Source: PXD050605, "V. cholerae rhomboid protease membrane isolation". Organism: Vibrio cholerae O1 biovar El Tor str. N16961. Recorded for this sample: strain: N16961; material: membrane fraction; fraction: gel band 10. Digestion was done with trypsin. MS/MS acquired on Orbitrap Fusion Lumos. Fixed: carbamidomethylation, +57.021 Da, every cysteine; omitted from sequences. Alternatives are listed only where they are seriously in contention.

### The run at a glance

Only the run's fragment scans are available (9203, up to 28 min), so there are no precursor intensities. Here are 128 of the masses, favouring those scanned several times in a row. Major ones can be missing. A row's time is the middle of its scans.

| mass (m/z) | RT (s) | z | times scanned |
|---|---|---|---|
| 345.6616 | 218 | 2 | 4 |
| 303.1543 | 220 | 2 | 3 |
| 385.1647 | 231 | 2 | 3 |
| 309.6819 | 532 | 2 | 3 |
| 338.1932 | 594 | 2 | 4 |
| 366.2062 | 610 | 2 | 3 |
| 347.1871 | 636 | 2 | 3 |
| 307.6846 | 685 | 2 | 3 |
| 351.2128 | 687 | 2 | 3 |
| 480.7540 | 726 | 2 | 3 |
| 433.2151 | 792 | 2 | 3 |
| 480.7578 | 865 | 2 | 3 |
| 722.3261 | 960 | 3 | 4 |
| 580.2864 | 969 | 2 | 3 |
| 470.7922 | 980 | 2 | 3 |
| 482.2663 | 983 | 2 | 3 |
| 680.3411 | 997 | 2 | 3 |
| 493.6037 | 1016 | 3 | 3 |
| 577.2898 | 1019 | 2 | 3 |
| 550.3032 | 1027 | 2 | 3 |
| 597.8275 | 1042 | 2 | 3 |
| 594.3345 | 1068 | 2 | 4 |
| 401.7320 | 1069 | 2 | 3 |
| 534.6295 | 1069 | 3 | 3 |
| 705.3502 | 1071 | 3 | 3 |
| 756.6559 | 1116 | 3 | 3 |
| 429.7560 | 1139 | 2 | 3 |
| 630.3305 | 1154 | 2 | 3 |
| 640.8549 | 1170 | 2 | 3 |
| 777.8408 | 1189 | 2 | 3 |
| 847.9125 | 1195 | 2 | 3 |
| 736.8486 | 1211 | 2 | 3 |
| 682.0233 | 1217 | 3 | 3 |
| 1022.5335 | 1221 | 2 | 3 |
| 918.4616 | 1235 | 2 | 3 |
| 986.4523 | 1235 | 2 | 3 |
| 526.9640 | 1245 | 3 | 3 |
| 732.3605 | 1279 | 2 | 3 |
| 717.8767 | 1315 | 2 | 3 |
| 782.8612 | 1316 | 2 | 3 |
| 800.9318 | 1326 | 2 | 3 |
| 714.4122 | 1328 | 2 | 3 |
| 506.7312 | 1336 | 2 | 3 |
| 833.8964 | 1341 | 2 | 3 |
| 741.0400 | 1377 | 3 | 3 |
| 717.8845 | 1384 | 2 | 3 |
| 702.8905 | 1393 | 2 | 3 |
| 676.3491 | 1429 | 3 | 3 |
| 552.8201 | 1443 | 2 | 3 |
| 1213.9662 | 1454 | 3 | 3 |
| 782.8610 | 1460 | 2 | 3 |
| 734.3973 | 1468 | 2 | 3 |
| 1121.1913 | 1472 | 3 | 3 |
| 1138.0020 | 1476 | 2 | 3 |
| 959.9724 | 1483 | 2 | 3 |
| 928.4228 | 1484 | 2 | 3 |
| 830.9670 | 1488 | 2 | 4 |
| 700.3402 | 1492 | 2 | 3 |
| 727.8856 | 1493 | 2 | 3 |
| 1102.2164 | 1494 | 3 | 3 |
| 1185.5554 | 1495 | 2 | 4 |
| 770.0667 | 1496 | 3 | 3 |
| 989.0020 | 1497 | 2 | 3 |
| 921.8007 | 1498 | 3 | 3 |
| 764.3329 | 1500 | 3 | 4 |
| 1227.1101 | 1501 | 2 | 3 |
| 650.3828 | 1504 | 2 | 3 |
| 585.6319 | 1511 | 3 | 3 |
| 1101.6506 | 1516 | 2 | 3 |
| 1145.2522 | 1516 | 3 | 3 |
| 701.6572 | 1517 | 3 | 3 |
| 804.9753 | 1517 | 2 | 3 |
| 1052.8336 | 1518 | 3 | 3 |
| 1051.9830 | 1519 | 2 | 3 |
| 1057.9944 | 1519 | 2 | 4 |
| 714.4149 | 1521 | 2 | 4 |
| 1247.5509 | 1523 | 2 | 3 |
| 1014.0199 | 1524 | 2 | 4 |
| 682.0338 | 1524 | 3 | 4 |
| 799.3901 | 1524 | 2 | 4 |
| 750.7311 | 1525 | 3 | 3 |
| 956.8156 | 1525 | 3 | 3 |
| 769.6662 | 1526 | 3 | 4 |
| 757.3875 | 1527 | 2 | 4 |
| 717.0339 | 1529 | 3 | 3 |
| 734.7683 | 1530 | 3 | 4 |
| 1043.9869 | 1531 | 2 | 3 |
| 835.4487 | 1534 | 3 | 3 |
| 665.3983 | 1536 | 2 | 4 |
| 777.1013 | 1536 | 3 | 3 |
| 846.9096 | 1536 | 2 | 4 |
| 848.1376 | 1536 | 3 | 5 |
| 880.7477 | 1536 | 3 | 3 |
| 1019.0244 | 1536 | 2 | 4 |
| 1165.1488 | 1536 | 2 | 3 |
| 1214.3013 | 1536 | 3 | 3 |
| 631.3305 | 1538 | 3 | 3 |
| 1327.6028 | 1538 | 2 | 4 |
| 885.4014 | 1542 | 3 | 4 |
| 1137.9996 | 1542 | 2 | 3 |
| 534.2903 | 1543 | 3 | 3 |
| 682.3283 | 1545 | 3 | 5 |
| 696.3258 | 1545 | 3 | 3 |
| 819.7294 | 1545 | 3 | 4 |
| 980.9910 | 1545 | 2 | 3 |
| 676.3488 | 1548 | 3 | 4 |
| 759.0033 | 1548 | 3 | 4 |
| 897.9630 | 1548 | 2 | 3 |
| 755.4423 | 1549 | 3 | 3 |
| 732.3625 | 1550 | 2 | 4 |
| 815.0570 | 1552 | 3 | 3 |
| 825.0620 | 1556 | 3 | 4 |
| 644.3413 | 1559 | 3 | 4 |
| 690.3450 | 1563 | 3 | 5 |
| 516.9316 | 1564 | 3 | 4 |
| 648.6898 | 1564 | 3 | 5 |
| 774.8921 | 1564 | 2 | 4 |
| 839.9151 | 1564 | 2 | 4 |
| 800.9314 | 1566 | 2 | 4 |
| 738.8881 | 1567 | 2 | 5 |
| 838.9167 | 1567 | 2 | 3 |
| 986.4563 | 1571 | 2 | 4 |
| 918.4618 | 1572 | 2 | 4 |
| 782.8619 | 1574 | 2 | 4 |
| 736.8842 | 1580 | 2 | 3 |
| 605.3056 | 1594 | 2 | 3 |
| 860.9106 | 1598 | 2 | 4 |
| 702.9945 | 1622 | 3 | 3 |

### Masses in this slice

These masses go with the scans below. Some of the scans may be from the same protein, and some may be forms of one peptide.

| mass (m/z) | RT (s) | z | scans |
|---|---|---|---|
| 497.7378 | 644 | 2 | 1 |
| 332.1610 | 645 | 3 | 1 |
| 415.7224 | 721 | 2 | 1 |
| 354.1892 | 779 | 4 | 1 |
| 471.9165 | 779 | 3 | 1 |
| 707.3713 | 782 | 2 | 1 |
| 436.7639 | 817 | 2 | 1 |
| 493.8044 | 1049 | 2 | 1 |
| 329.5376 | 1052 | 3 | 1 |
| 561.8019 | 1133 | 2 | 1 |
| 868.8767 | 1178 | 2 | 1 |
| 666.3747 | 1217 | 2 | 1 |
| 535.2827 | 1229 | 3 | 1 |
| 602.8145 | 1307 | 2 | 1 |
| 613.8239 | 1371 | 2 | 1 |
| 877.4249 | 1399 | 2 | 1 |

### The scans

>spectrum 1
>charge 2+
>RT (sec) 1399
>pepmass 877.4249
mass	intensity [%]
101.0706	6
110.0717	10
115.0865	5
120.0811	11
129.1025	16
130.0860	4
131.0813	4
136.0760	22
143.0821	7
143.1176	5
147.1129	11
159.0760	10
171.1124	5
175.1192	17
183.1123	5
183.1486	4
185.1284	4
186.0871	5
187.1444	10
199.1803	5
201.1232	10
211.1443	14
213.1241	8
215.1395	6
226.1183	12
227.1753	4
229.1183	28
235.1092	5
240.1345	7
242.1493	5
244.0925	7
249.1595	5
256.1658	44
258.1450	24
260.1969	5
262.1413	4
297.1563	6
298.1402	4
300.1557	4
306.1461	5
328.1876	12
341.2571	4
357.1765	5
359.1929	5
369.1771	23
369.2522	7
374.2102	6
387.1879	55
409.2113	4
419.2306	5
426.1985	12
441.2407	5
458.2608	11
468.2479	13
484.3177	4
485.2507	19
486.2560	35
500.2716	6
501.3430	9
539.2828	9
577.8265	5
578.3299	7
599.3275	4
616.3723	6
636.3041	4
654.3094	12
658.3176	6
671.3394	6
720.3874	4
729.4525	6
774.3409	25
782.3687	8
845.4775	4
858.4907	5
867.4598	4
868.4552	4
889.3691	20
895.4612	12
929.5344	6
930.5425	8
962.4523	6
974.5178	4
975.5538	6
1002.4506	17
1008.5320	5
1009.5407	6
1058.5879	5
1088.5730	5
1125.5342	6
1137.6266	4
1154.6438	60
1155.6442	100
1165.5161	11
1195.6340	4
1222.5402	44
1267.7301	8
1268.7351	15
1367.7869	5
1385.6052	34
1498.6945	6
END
Labelled peaks:
256.17	b(3)
1222.54	y(10)
1385.61	y(11)
774.34	y(6)
136.08	imm. Y
889.37	y(7)
485.25	y(3)
175.12	y(1)
1002.45	y(8)
120.08	imm. F
1165.52	y(9)
143.08	b(2)
369.25	b(4)
1498.69	y(12)
115.09	a(2)
341.26	a(4)
Proposed sequence: AALLYGYIDSSDFYR (99%)
Source protein: Phosphoserine aminotransferase (serC, Q9KSU7)

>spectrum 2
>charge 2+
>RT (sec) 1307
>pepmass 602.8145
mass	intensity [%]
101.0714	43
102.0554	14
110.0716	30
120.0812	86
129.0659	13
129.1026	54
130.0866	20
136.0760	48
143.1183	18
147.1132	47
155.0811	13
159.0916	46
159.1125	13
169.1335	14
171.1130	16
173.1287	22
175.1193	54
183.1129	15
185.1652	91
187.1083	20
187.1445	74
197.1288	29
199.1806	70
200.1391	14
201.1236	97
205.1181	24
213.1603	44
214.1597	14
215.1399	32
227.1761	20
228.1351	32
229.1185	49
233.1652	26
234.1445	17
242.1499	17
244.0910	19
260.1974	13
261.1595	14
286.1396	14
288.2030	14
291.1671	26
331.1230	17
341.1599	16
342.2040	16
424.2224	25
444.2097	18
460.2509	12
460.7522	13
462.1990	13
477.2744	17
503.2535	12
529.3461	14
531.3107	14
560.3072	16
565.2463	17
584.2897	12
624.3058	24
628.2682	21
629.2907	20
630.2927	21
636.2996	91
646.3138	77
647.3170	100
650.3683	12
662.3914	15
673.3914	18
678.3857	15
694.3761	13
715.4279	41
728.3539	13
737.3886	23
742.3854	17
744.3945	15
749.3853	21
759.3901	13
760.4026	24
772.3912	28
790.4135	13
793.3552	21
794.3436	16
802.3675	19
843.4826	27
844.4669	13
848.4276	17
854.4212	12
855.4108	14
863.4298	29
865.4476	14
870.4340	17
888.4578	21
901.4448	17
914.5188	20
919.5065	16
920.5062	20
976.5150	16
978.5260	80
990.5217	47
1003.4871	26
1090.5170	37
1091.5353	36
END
Labelled peaks:
201.12	a(2)
636.30	y(5)
129.10	y(1)-H2O
229.12	b(2)
136.08	imm. Y
147.11	y(1)
863.43	y(7)
424.22	y(3)
749.39	y(6)
130.09	y(1)-NH3
976.52	y(8)
342.20	b(3)
Proposed sequence: DLLNIPDNYK (99%)
Source protein: Phosphoserine aminotransferase (serC, Q9KSU7)

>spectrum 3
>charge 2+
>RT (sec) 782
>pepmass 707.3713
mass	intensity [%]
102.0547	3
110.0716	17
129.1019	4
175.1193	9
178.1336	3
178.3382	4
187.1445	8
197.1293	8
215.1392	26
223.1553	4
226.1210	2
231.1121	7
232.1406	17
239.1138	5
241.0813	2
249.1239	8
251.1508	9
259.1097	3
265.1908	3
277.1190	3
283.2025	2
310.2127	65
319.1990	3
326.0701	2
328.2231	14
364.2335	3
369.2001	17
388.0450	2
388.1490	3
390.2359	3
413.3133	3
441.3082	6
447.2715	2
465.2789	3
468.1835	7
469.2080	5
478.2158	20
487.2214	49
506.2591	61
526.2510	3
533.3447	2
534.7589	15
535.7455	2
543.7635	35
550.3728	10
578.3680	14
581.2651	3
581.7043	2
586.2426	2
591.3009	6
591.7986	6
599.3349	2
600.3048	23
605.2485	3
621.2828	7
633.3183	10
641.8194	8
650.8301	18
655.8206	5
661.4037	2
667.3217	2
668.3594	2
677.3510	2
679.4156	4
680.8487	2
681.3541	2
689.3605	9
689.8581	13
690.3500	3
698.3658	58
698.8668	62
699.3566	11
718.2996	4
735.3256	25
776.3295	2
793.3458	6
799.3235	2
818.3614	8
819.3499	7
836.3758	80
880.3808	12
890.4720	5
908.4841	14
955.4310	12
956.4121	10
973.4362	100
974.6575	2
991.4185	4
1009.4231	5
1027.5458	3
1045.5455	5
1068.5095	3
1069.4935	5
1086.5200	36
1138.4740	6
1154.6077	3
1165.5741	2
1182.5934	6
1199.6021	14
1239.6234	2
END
Labelled peaks:
973.44	y(8)
836.38	y(7)
310.21	b(3)-H2O
698.87	parent-H2O^2 isotope
506.26	y(4)
698.37	parent-H2O^2
487.22	y(8)^2
1086.52	y(9)
543.76	y(9)^2
215.14	b(2)
735.33	y(6)
600.30	y(10)^2
478.22	y(8)-H2O^2
650.83	y(11)^2
232.14	y(2)
369.20	y(3)
110.07	imm. H
534.76	y(9)-H2O^2
328.22	b(3)
578.37	b(5)
908.48	b(8)
1199.60	y(10)
955.43	y(8)-H2O
550.37	a(5)
956.41	y(8)-NH3
175.12	y(1)
251.15	int LH
187.14	a(2)
197.13	b(2)-H2O
818.36	y(7)-H2O
641.82	y(11)-H2O^2
468.18	int HTND
621.28	y(5)
819.35	y(7)-NH3
441.31	b(4)
591.80	y(10)-H2O^2 isotope
591.30	y(10)-H2O^2
1182.59	b(10)
1045.55	b(9)
1069.49	y(9)-NH3
239.11	int HT
890.47	b(8)-H2O
679.42	b(6)
718.30	y(6)-NH3
223.16	int LH-CO
1068.51	y(9)-H2O
465.28	int TILH
413.31	a(4)
364.23	int ILH
1154.61	a(10)
1239.62	b(11)
661.40	b(6)-H2O
1165.57	b(10)-NH3
Proposed sequence: LTILHTNDHHGR (99%)
Source protein: 5'-nucleotidase (nutA, Q9KQ30)
Further peaks fit a co-eluting peptide: EFEESCGGEAATK, charge 2, m/z 707.79; its peaks: b(2) 277.12, y(3) 319.20, y(4) 390.24, y(7) 633.32, y(8) 793.35, y(9) 880.38, y(10) 1009.42, y(11) 1138.47

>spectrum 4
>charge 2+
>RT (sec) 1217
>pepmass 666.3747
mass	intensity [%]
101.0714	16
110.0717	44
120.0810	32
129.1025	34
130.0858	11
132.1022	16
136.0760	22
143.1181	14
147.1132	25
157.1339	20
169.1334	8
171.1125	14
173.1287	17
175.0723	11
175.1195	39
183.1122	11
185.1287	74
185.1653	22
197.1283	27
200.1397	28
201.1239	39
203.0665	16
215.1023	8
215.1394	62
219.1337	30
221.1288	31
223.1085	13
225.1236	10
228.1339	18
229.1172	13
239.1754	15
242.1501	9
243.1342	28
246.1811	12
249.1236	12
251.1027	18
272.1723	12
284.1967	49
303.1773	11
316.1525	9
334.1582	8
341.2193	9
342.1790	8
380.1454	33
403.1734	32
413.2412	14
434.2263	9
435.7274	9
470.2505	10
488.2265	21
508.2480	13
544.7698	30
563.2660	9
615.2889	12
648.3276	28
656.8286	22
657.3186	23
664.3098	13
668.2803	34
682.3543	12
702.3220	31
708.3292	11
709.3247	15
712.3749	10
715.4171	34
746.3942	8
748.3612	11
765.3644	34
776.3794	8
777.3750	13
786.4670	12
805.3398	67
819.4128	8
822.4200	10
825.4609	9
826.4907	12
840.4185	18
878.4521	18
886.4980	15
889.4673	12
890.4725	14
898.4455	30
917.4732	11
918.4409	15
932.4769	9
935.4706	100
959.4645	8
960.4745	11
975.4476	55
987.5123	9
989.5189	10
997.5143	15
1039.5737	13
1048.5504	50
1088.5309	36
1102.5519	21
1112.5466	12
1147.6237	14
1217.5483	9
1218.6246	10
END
Labelled peaks:
935.47	y(9)
185.13	b(2)
1048.55	y(10)
284.20	b(3)
201.12	y(2)-NH3
129.10	y(1)-H2O
765.36	y(7)
200.14	y(2)-H2O
147.11	y(1)
157.13	a(2)
878.45	y(8)
918.44	y(9)-NH3
1147.62	y(11)
664.31	y(6)
130.09	y(1)-NH3
434.23	y(4)
563.27	y(5)
341.22	int AVIG
Proposed sequence: IAVIGLTTEDTAK (99%)
Source protein: 5'-nucleotidase (nutA, Q9KQ30)

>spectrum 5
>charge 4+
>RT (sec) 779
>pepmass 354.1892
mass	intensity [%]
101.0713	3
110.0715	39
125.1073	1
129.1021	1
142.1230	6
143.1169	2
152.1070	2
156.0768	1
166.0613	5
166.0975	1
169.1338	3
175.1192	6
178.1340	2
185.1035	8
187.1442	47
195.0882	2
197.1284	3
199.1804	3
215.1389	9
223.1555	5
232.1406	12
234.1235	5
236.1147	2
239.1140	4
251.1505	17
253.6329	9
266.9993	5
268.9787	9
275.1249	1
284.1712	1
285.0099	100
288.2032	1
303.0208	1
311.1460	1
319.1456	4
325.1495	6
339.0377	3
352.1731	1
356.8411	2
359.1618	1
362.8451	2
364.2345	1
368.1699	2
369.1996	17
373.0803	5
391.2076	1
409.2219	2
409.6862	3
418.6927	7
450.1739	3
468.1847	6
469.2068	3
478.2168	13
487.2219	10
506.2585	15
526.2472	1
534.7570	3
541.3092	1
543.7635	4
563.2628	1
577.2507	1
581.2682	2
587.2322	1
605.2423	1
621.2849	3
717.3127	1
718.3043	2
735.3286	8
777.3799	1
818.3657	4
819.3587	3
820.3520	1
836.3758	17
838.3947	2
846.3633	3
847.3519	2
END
The same neutral mass as scan 3, at another charge and at about the same time. The peaks in common include that scan's y(2), y(3), y(4), y(5), y(6), y(7), y(8)^2 and y(9)^2.
Labelled peaks:
187.14	a(2)
110.07	imm. H
251.15	int LH
836.38	y(7)
369.20	y(3)
506.26	y(4)
478.22	y(8)-H2O^2
232.14	y(2)
487.22	y(8)^2
253.63	y(4)^2
215.14	b(2)
735.33	y(6)
185.10	y(3)^2
418.69	y(7)^2
325.15	y(8)^3
175.12	y(1)
468.18	int HTND
223.16	int LH-CO
239.11	int HT
818.37	y(7)-H2O
543.76	y(9)^2
409.69	y(7)-H2O^2
197.13	b(2)-H2O
621.28	y(5)
534.76	y(9)-H2O^2
362.85	y(9)^3
195.09	int HG
718.30	y(6)-NH3
368.17	y(6)^2
352.17	y(3)-NH3
359.16	y(6)-H2O^2
275.12	int HH
717.31	y(6)-H2O
311.15	y(5)^2
364.23	int ILH
Proposed sequence: LTILHTNDHHGR (99%)
Source protein: 5'-nucleotidase (nutA, Q9KQ30)

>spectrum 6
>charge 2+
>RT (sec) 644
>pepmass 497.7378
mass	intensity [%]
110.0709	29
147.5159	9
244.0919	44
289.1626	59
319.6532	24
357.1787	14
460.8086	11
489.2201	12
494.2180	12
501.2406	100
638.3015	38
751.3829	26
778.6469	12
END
Labelled peaks:
501.24	y(4)
289.16	y(2)
244.09	b(2)
638.30	y(5)
110.07	imm. H
751.38	y(6)
319.65	y(5)^2
357.18	b(3)
489.22	parent-NH3^2
Proposed sequence: NEIHPDNR (99%)
Source protein: Phosphoserine aminotransferase (serC, Q9KSU7)

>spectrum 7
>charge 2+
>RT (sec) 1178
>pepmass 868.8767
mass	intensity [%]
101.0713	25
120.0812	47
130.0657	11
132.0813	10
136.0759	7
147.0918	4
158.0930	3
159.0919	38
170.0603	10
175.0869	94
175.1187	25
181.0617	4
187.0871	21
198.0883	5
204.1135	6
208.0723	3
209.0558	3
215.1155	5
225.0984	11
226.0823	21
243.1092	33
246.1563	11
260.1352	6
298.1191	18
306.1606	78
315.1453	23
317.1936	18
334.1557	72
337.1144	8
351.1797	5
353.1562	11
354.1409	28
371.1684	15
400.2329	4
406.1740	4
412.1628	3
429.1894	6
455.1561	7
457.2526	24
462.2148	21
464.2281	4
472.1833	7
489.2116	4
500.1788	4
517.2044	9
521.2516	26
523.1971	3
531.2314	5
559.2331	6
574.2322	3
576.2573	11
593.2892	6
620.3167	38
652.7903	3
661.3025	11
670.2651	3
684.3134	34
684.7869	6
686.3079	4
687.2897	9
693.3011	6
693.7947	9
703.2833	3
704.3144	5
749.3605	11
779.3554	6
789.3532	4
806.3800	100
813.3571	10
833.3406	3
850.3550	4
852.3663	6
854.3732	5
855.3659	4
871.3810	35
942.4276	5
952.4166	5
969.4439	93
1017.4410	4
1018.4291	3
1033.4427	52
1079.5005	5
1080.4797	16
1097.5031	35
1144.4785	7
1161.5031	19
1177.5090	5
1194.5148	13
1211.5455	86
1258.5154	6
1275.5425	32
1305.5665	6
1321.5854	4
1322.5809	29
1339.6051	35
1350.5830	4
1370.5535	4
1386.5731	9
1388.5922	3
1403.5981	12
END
Labelled peaks:
806.38	y(8)-CH4SO
969.44	y(9)-CH4SO
1211.55	y(11)-CH4SO
306.16	a(2)
334.16	b(2)
1033.44	y(9)
120.08	imm. F
159.09	imm. W
620.32	y(6)-CH4SO
1097.50	y(10)-CH4SO
1339.61	y(12)-CH4SO
684.31	y(6)
1275.54	y(11)
521.25	y(5)
101.07	imm. Q
175.12	y(1)
457.25	y(5)-CH4SO
462.21	b(3)
1161.50	y(10)
317.19	y(3)
371.17	int QNQ
1403.60	y(12)
749.36	y(7)-CH4SO
576.26	b(4)
246.16	y(2)
813.36	y(7)
693.79	y(12)-NH3^2
687.29	b(5)-NH3
1386.57	y(12)-NH3
136.08	imm. Y
1144.48	y(10)-NH3
693.30	y(12)-H2O^2
559.23	b(4)-NH3
1258.52	y(11)-NH3
429.19	int WQN
852.37	y(8)-H2O
704.31	b(5)
850.36	b(6)-NH3
686.31	b(5)-H2O
406.17	int NQY
464.23	y(4)
400.23	y(4)-CH4SO
158.09	y(1)-NH3
Proposed sequence: FWQNQYGEYGM(ox)AAR (99%)
Source protein: 5'-nucleotidase (nutA, Q9KQ30)

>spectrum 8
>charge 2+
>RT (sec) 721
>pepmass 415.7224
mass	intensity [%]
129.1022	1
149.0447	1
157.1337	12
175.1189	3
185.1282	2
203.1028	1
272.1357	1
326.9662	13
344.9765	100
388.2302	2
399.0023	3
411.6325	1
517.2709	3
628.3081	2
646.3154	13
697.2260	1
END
Labelled peaks:
646.32	y(5)
157.13	a(2)
517.27	y(4)
175.12	y(1)
185.13	b(2)
628.31	y(5)-H2O
388.23	y(3)
272.14	y(2)-NH3
Proposed sequence: AIEEVNR (99%)
Source protein: Phosphoserine aminotransferase (serC, Q9KSU7)

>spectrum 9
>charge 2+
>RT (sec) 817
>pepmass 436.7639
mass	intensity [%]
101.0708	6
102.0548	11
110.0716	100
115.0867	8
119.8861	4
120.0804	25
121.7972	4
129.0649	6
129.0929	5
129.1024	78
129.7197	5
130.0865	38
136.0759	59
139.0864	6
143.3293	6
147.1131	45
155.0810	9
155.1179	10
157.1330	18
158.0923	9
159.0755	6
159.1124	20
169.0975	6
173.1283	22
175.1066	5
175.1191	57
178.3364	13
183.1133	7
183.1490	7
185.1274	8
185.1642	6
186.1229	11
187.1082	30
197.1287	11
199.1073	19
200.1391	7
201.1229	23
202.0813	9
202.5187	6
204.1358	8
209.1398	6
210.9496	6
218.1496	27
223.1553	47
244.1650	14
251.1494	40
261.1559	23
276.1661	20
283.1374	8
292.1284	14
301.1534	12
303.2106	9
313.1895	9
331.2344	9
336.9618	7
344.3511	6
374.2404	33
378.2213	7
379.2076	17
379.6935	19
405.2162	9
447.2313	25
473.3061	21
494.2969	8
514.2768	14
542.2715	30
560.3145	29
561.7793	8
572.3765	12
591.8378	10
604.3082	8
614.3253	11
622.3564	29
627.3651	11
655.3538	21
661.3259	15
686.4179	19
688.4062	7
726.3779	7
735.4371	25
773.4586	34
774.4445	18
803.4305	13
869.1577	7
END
Labelled peaks:
129.10	y(1)-H2O
147.11	y(1)
130.09	y(1)-NH3
773.46	y(8)
374.24	y(4)
187.11	b(2)
261.16	y(3)
473.31	y(5)
159.11	a(2)
686.42	y(7)
301.15	b(3)
572.38	y(6)
186.12	y(2)-H2O
313.19	int NVV
283.14	b(3)-H2O
204.14	y(2)
378.22	y(8)-H2O^2
169.10	b(2)-H2O
Proposed sequence: VSNVVIGGK (99%)
Source protein: 5'-nucleotidase (nutA, Q9KQ30)

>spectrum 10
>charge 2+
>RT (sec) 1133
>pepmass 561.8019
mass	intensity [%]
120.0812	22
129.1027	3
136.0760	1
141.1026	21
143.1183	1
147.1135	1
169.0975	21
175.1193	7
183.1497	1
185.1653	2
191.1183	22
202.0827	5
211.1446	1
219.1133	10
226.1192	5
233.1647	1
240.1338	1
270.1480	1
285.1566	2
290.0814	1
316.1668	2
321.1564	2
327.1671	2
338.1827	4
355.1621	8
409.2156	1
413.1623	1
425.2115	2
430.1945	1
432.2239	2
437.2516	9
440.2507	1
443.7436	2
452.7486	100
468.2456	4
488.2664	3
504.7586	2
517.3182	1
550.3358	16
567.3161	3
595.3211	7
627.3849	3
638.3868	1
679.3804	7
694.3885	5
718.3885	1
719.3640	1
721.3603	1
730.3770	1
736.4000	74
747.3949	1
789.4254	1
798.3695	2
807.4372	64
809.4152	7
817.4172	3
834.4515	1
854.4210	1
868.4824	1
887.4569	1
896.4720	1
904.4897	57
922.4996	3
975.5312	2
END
Labelled peaks:
452.75	y(8)^2
736.40	y(6)
807.44	y(7)
904.49	y(8)
120.08	imm. F
191.12	a(2)
141.10	int AP-CO
169.10	int AP
550.34	y(4)
219.11	b(2)
437.25	y(3)
355.16	int PAGE
175.12	y(1)
679.38	y(5)
226.12	int PAG
338.18	y(2)
468.25	int PAGEI
488.27	y(9)^2
567.32	int PAGEIV
975.53	y(9)
321.16	y(2)-NH3
316.17	b(3)
443.74	y(8)-H2O^2
789.43	y(7)-H2O
136.08	imm. Y
718.39	y(6)-H2O
240.13	int APA
887.46	y(8)-NH3
Proposed sequence: FAPAGEIVYR (99%)
Source protein: 5'-nucleotidase (nutA, Q9KQ30)
Further peaks fit a co-eluting peptide: SNLDVGISYR, charge 2, m/z 562.29; its peaks: b(2) 202.08, y(3) 425.21, b(4) 430.19, y(5) 595.32, y(6) 694.39, y(7) 809.42, y(8) 922.50

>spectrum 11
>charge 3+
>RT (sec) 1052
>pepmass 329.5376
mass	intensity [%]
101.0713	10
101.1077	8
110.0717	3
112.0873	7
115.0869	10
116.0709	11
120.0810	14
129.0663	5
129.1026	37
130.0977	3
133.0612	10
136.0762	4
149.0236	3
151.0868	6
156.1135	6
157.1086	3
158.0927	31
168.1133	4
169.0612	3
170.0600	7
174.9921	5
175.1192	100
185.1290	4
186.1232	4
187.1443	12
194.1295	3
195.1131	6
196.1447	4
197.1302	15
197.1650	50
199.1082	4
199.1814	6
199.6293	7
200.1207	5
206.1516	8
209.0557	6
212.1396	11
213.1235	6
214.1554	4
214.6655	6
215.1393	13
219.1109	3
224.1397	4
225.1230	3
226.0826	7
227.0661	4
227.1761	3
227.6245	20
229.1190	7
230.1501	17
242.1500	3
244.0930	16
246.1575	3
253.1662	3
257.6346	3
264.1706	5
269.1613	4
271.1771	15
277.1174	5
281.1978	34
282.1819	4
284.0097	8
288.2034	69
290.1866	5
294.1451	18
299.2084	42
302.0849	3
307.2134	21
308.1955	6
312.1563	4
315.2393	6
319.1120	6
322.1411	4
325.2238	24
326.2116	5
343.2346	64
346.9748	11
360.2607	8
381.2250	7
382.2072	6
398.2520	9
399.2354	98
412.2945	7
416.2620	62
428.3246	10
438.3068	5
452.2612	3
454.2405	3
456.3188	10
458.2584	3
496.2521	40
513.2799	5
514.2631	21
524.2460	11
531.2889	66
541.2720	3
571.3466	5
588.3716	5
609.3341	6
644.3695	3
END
Labelled peaks:
175.12	y(1)
399.24	y(3)-NH3
288.20	y(2)
531.29	y(4)
343.23	b(3)
416.26	y(3)
158.09	y(1)-NH3
325.22	b(3)-H2O
514.26	y(4)-NH3
230.15	b(2)
244.09	int DQ
271.18	y(2)-NH3
197.13	int TL-H2O
215.14	int TL
187.14	int TL-CO
212.14	b(2)-H2O
456.32	b(4)
428.32	a(4)
101.07	imm. Q
398.25	y(3)-H2O
101.11	a(1)
229.12	int ID
112.09	imm. R-NH3
315.24	a(3)
213.12	b(2)-NH3
199.18	int LI-CO
513.28	y(4)-H2O
571.35	b(5)
200.12	y(3)-NH3^2
438.31	b(4)-H2O
326.21	b(3)-NH3
214.16	int QL-CO
644.37	y(5)
157.11	y(1)-H2O
242.15	int QL
257.63	y(4)-NH3^2
227.18	int LI
Proposed sequence: KTLIDQLR (99%)
Source protein: 5'-nucleotidase (nutA, Q9KQ30)

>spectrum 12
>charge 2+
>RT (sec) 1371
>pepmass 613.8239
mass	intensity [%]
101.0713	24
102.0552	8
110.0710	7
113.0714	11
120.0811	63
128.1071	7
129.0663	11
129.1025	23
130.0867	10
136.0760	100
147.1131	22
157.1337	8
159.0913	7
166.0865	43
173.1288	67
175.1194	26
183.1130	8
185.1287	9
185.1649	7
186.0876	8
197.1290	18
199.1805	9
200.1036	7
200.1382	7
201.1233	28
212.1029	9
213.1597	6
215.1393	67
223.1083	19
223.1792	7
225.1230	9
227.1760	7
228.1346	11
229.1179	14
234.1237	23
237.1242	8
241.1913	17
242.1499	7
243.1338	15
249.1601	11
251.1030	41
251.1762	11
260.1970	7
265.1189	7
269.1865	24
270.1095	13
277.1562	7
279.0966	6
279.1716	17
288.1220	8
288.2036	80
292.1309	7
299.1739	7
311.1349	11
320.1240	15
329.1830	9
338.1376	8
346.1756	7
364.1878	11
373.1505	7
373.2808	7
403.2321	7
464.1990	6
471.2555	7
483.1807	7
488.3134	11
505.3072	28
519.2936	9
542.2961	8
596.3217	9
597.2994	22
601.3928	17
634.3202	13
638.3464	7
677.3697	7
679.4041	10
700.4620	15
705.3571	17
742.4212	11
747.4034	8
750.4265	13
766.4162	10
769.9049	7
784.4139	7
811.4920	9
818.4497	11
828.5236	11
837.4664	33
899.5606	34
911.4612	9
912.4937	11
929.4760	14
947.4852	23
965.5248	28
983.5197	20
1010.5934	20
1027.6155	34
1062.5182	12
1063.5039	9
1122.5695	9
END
Labelled peaks:
288.20	y(2)
120.08	imm. F
837.47	y(7)
965.52	y(8)
175.12	y(1)
101.07	imm. Q
234.12	a(2)
373.15	b(3)-NH3
Proposed sequence: NFQSAMFILR (90%)
Source protein: oligopeptidase A (VC_0188, Q9KVF8)

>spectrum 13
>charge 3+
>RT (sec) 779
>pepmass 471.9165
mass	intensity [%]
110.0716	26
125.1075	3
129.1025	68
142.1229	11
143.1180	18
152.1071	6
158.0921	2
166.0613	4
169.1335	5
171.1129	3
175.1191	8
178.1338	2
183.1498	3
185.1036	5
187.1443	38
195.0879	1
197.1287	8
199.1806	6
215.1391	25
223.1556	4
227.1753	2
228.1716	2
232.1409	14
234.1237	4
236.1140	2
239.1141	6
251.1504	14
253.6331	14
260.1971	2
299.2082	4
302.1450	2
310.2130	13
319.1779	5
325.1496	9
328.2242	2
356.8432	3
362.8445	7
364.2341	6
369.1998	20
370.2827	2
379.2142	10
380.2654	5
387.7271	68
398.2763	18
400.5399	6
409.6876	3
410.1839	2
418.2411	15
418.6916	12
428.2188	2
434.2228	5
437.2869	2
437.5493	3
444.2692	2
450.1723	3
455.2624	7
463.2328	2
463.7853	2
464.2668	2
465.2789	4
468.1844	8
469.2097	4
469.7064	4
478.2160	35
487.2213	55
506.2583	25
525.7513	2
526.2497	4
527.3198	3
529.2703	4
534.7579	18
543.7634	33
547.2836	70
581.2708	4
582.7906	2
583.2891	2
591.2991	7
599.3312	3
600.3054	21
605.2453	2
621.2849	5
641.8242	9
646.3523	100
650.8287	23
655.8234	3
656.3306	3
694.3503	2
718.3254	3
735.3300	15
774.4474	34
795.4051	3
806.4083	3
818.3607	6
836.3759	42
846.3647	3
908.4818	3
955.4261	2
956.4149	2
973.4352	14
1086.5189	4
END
The same neutral mass as scan 5, in a different charge state and at about the same time. The peaks in common include that scan's y(4)^2, y(5), y(6), y(7), y(7)^2, y(8)^2, y(9)^2 and y(9)^3.
Labelled peaks:
487.22	y(8)^2
836.38	y(7)
187.14	a(2)
478.22	y(8)-H2O^2
543.76	y(9)^2
110.07	imm. H
215.14	b(2)
506.26	y(4)
650.83	y(11)^2
600.31	y(10)^2
369.20	y(3)
534.76	y(9)-H2O^2
735.33	y(6)
973.44	y(8)
251.15	int LH
253.63	y(4)^2
232.14	y(2)
310.21	b(3)-H2O
418.69	y(7)^2
641.82	y(11)-H2O^2
175.12	y(1)
197.13	b(2)-H2O
468.18	int HTND
591.30	y(10)-H2O^2
362.84	y(9)^3
364.23	int ILH
199.18	int IL-CO
400.54	y(10)^3
818.36	y(7)-H2O
239.11	int HT
185.10	y(3)^2
434.22	y(11)^3
621.28	y(5)
1086.52	y(9)
223.16	int LH-CO
465.28	int TILH
409.69	y(7)-H2O^2
908.48	b(8)
328.22	b(3)
955.43	y(8)-H2O
227.18	int IL
956.41	y(8)-NH3
583.29	b(10)-NH3^2
158.09	y(1)-NH3
195.09	int HG
Proposed sequence: LTILHTNDHHGR (99%)
Source protein: 5'-nucleotidase (nutA, Q9KQ30)
Further peaks fit a co-eluting peptide: GIKVEVSGR, charge 2, m/z 472.78; its peaks: b(2) 171.11, b(3) 299.21, b(4) 398.28, y(4) 418.24, b(5) 527.32, y(5) 547.28, y(6) 646.35, y(7) 774.45

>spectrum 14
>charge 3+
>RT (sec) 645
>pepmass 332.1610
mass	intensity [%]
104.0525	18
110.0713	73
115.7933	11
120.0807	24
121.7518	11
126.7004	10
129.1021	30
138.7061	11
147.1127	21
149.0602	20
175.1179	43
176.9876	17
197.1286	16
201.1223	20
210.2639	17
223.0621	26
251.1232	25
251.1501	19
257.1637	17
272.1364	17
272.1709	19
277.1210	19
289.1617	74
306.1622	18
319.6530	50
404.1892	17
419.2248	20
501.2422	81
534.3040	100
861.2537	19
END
Same neutral mass as scan 6, at another charge and at about the same time. Recurring here: that scan's y(2), y(4) and y(5)^2.
Labelled peaks:
501.24	y(4)
289.16	y(2)
110.07	imm. H
319.65	y(5)^2
175.12	y(1)
251.12	y(4)^2
251.15	int IH
272.14	y(2)-NH3
404.19	y(3)
Proposed sequence: NEIHPDNR (99%)
Source protein: Phosphoserine aminotransferase (serC, Q9KSU7)

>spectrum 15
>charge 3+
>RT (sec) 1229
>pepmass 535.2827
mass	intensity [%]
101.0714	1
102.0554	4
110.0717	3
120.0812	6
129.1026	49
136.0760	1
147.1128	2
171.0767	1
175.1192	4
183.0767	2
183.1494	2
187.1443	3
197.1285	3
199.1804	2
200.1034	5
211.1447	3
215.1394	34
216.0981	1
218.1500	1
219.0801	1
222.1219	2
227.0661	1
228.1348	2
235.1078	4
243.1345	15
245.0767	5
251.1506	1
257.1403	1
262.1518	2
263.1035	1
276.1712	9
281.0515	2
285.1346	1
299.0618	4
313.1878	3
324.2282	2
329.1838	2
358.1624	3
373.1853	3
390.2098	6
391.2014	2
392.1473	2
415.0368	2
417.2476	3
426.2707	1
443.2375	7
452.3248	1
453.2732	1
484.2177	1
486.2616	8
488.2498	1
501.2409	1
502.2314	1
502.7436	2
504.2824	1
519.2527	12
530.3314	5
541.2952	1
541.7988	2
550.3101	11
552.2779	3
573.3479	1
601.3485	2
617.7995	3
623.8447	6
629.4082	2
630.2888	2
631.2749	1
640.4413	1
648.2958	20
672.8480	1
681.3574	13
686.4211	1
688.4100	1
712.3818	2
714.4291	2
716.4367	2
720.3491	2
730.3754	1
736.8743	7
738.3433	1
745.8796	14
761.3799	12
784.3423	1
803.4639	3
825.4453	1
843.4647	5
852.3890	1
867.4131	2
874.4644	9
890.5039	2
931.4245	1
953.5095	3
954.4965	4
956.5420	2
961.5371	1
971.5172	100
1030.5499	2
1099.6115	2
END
Labelled peaks:
745.88	y(13)^2
761.38	y(6)
874.46	y(7)
736.87	y(13)-H2O^2
843.46	b(8)
102.06	imm. E
175.12	y(1)
417.25	y(3)
228.13	b(2)
329.18	b(3)
730.38	b(7)
101.07	imm. Q
825.45	b(8)-H2O
Proposed sequence: INTGGMRLSEQEIR (90%)
Source protein: DUF262 domain-containing protein (FLM02_02800, A0A544PCM9)
Further peaks fit a co-eluting peptide: AQILSQASSSVLAQAK, charge 3, m/z 534.63; its peaks: y(1) 147.11, b(2) 200.10, y(2) 218.15, b(3) 313.19, b(4) 426.27, y(5) 530.33, y(7) 716.44, y(8) 803.46, y(10) 961.54

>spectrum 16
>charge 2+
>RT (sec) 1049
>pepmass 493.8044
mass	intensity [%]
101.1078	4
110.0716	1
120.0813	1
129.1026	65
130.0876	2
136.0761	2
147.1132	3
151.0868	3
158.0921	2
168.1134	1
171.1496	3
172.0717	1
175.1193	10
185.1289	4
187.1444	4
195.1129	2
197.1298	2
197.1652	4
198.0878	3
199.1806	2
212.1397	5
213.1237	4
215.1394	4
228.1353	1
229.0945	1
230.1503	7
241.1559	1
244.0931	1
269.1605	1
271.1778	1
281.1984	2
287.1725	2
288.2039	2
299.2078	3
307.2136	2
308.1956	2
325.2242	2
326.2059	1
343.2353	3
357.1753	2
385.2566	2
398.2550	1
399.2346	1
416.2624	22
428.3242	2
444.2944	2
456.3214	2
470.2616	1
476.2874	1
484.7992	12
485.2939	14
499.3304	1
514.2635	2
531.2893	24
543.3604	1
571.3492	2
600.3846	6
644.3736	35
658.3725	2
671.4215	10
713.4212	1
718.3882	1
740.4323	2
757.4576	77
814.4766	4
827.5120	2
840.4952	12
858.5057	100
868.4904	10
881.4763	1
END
The same neutral mass as scan 11, in a different charge state and at about the same time. The peaks in common include scan 11's b(3), b(4), b(5), y(1), y(2), y(3), y(4) and y(5).
Labelled peaks:
858.51	y(7)
757.46	y(6)
644.37	y(5)
531.29	y(4)
416.26	y(3)
485.29	parent-NH3^2
840.50	y(7)-H2O
484.80	parent-H2O^2
175.12	y(1)
230.15	b(2)
212.14	b(2)-H2O
101.11	a(1)
187.14	int TL-CO
213.12	b(2)-NH3
215.14	int TL
343.24	b(3)
288.20	y(2)
571.35	b(5)
428.32	a(4)
514.26	y(4)-NH3
357.18	int IDQ
325.22	b(3)-H2O
456.32	b(4)
197.13	int TL-H2O
740.43	y(6)-NH3
158.09	y(1)-NH3
271.18	y(2)-NH3
399.23	y(3)-NH3
244.09	int DQ
398.26	y(3)-H2O
470.26	int LIDQ
326.21	b(3)-NH3
Proposed sequence: KTLIDQLR (99%)
Source protein: 5'-nucleotidase (nutA, Q9KQ30)

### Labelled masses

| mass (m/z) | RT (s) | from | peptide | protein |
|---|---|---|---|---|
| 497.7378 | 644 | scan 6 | NEIHPDNR | serC |
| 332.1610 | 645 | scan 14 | NEIHPDNR | serC |
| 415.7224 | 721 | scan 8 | AIEEVNR | serC |
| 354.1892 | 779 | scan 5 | LTILHTNDHHGR | nutA |
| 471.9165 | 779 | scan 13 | LTILHTNDHHGR | nutA |
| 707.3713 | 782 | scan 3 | LTILHTNDHHGR | nutA |
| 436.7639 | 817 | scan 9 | VSNVVIGGK | nutA |
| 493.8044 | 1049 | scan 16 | KTLIDQLR | nutA |
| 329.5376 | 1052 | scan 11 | KTLIDQLR | nutA |
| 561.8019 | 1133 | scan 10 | FAPAGEIVYR | nutA |
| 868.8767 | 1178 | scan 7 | FWQNQYGEYGM(ox)AAR | nutA |
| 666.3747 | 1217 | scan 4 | IAVIGLTTEDTAK | nutA |
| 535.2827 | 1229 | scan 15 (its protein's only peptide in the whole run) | INTGGMRLSEQEIR | DUF262 domain-containing protein (A0A544PCM9) (rests on one peptide) |
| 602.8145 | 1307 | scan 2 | DLLNIPDNYK | serC |
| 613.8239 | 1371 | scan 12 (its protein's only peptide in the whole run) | NFQSAMFILR | oligopeptidase A (Q9KVF8) (rests on one peptide) |
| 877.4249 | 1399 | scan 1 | AALLYGYIDSSDFYR | serC |

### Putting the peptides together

- Scans 1, 2, 6, 8 and 14: 4 peptides of Phosphoserine aminotransferase (serC, Q9KSU7). These scans cover residues 63-72, 266-272 and 275-297 of its 364 residues.
- Scans 3, 4, 5, 7, 9, 10, 11, 13 and 16: 6 peptides of 5'-nucleotidase (nutA, Q9KQ30). These scans cover residues 38-71, 169-181, 478-486 and 544-553 of its 553 residues.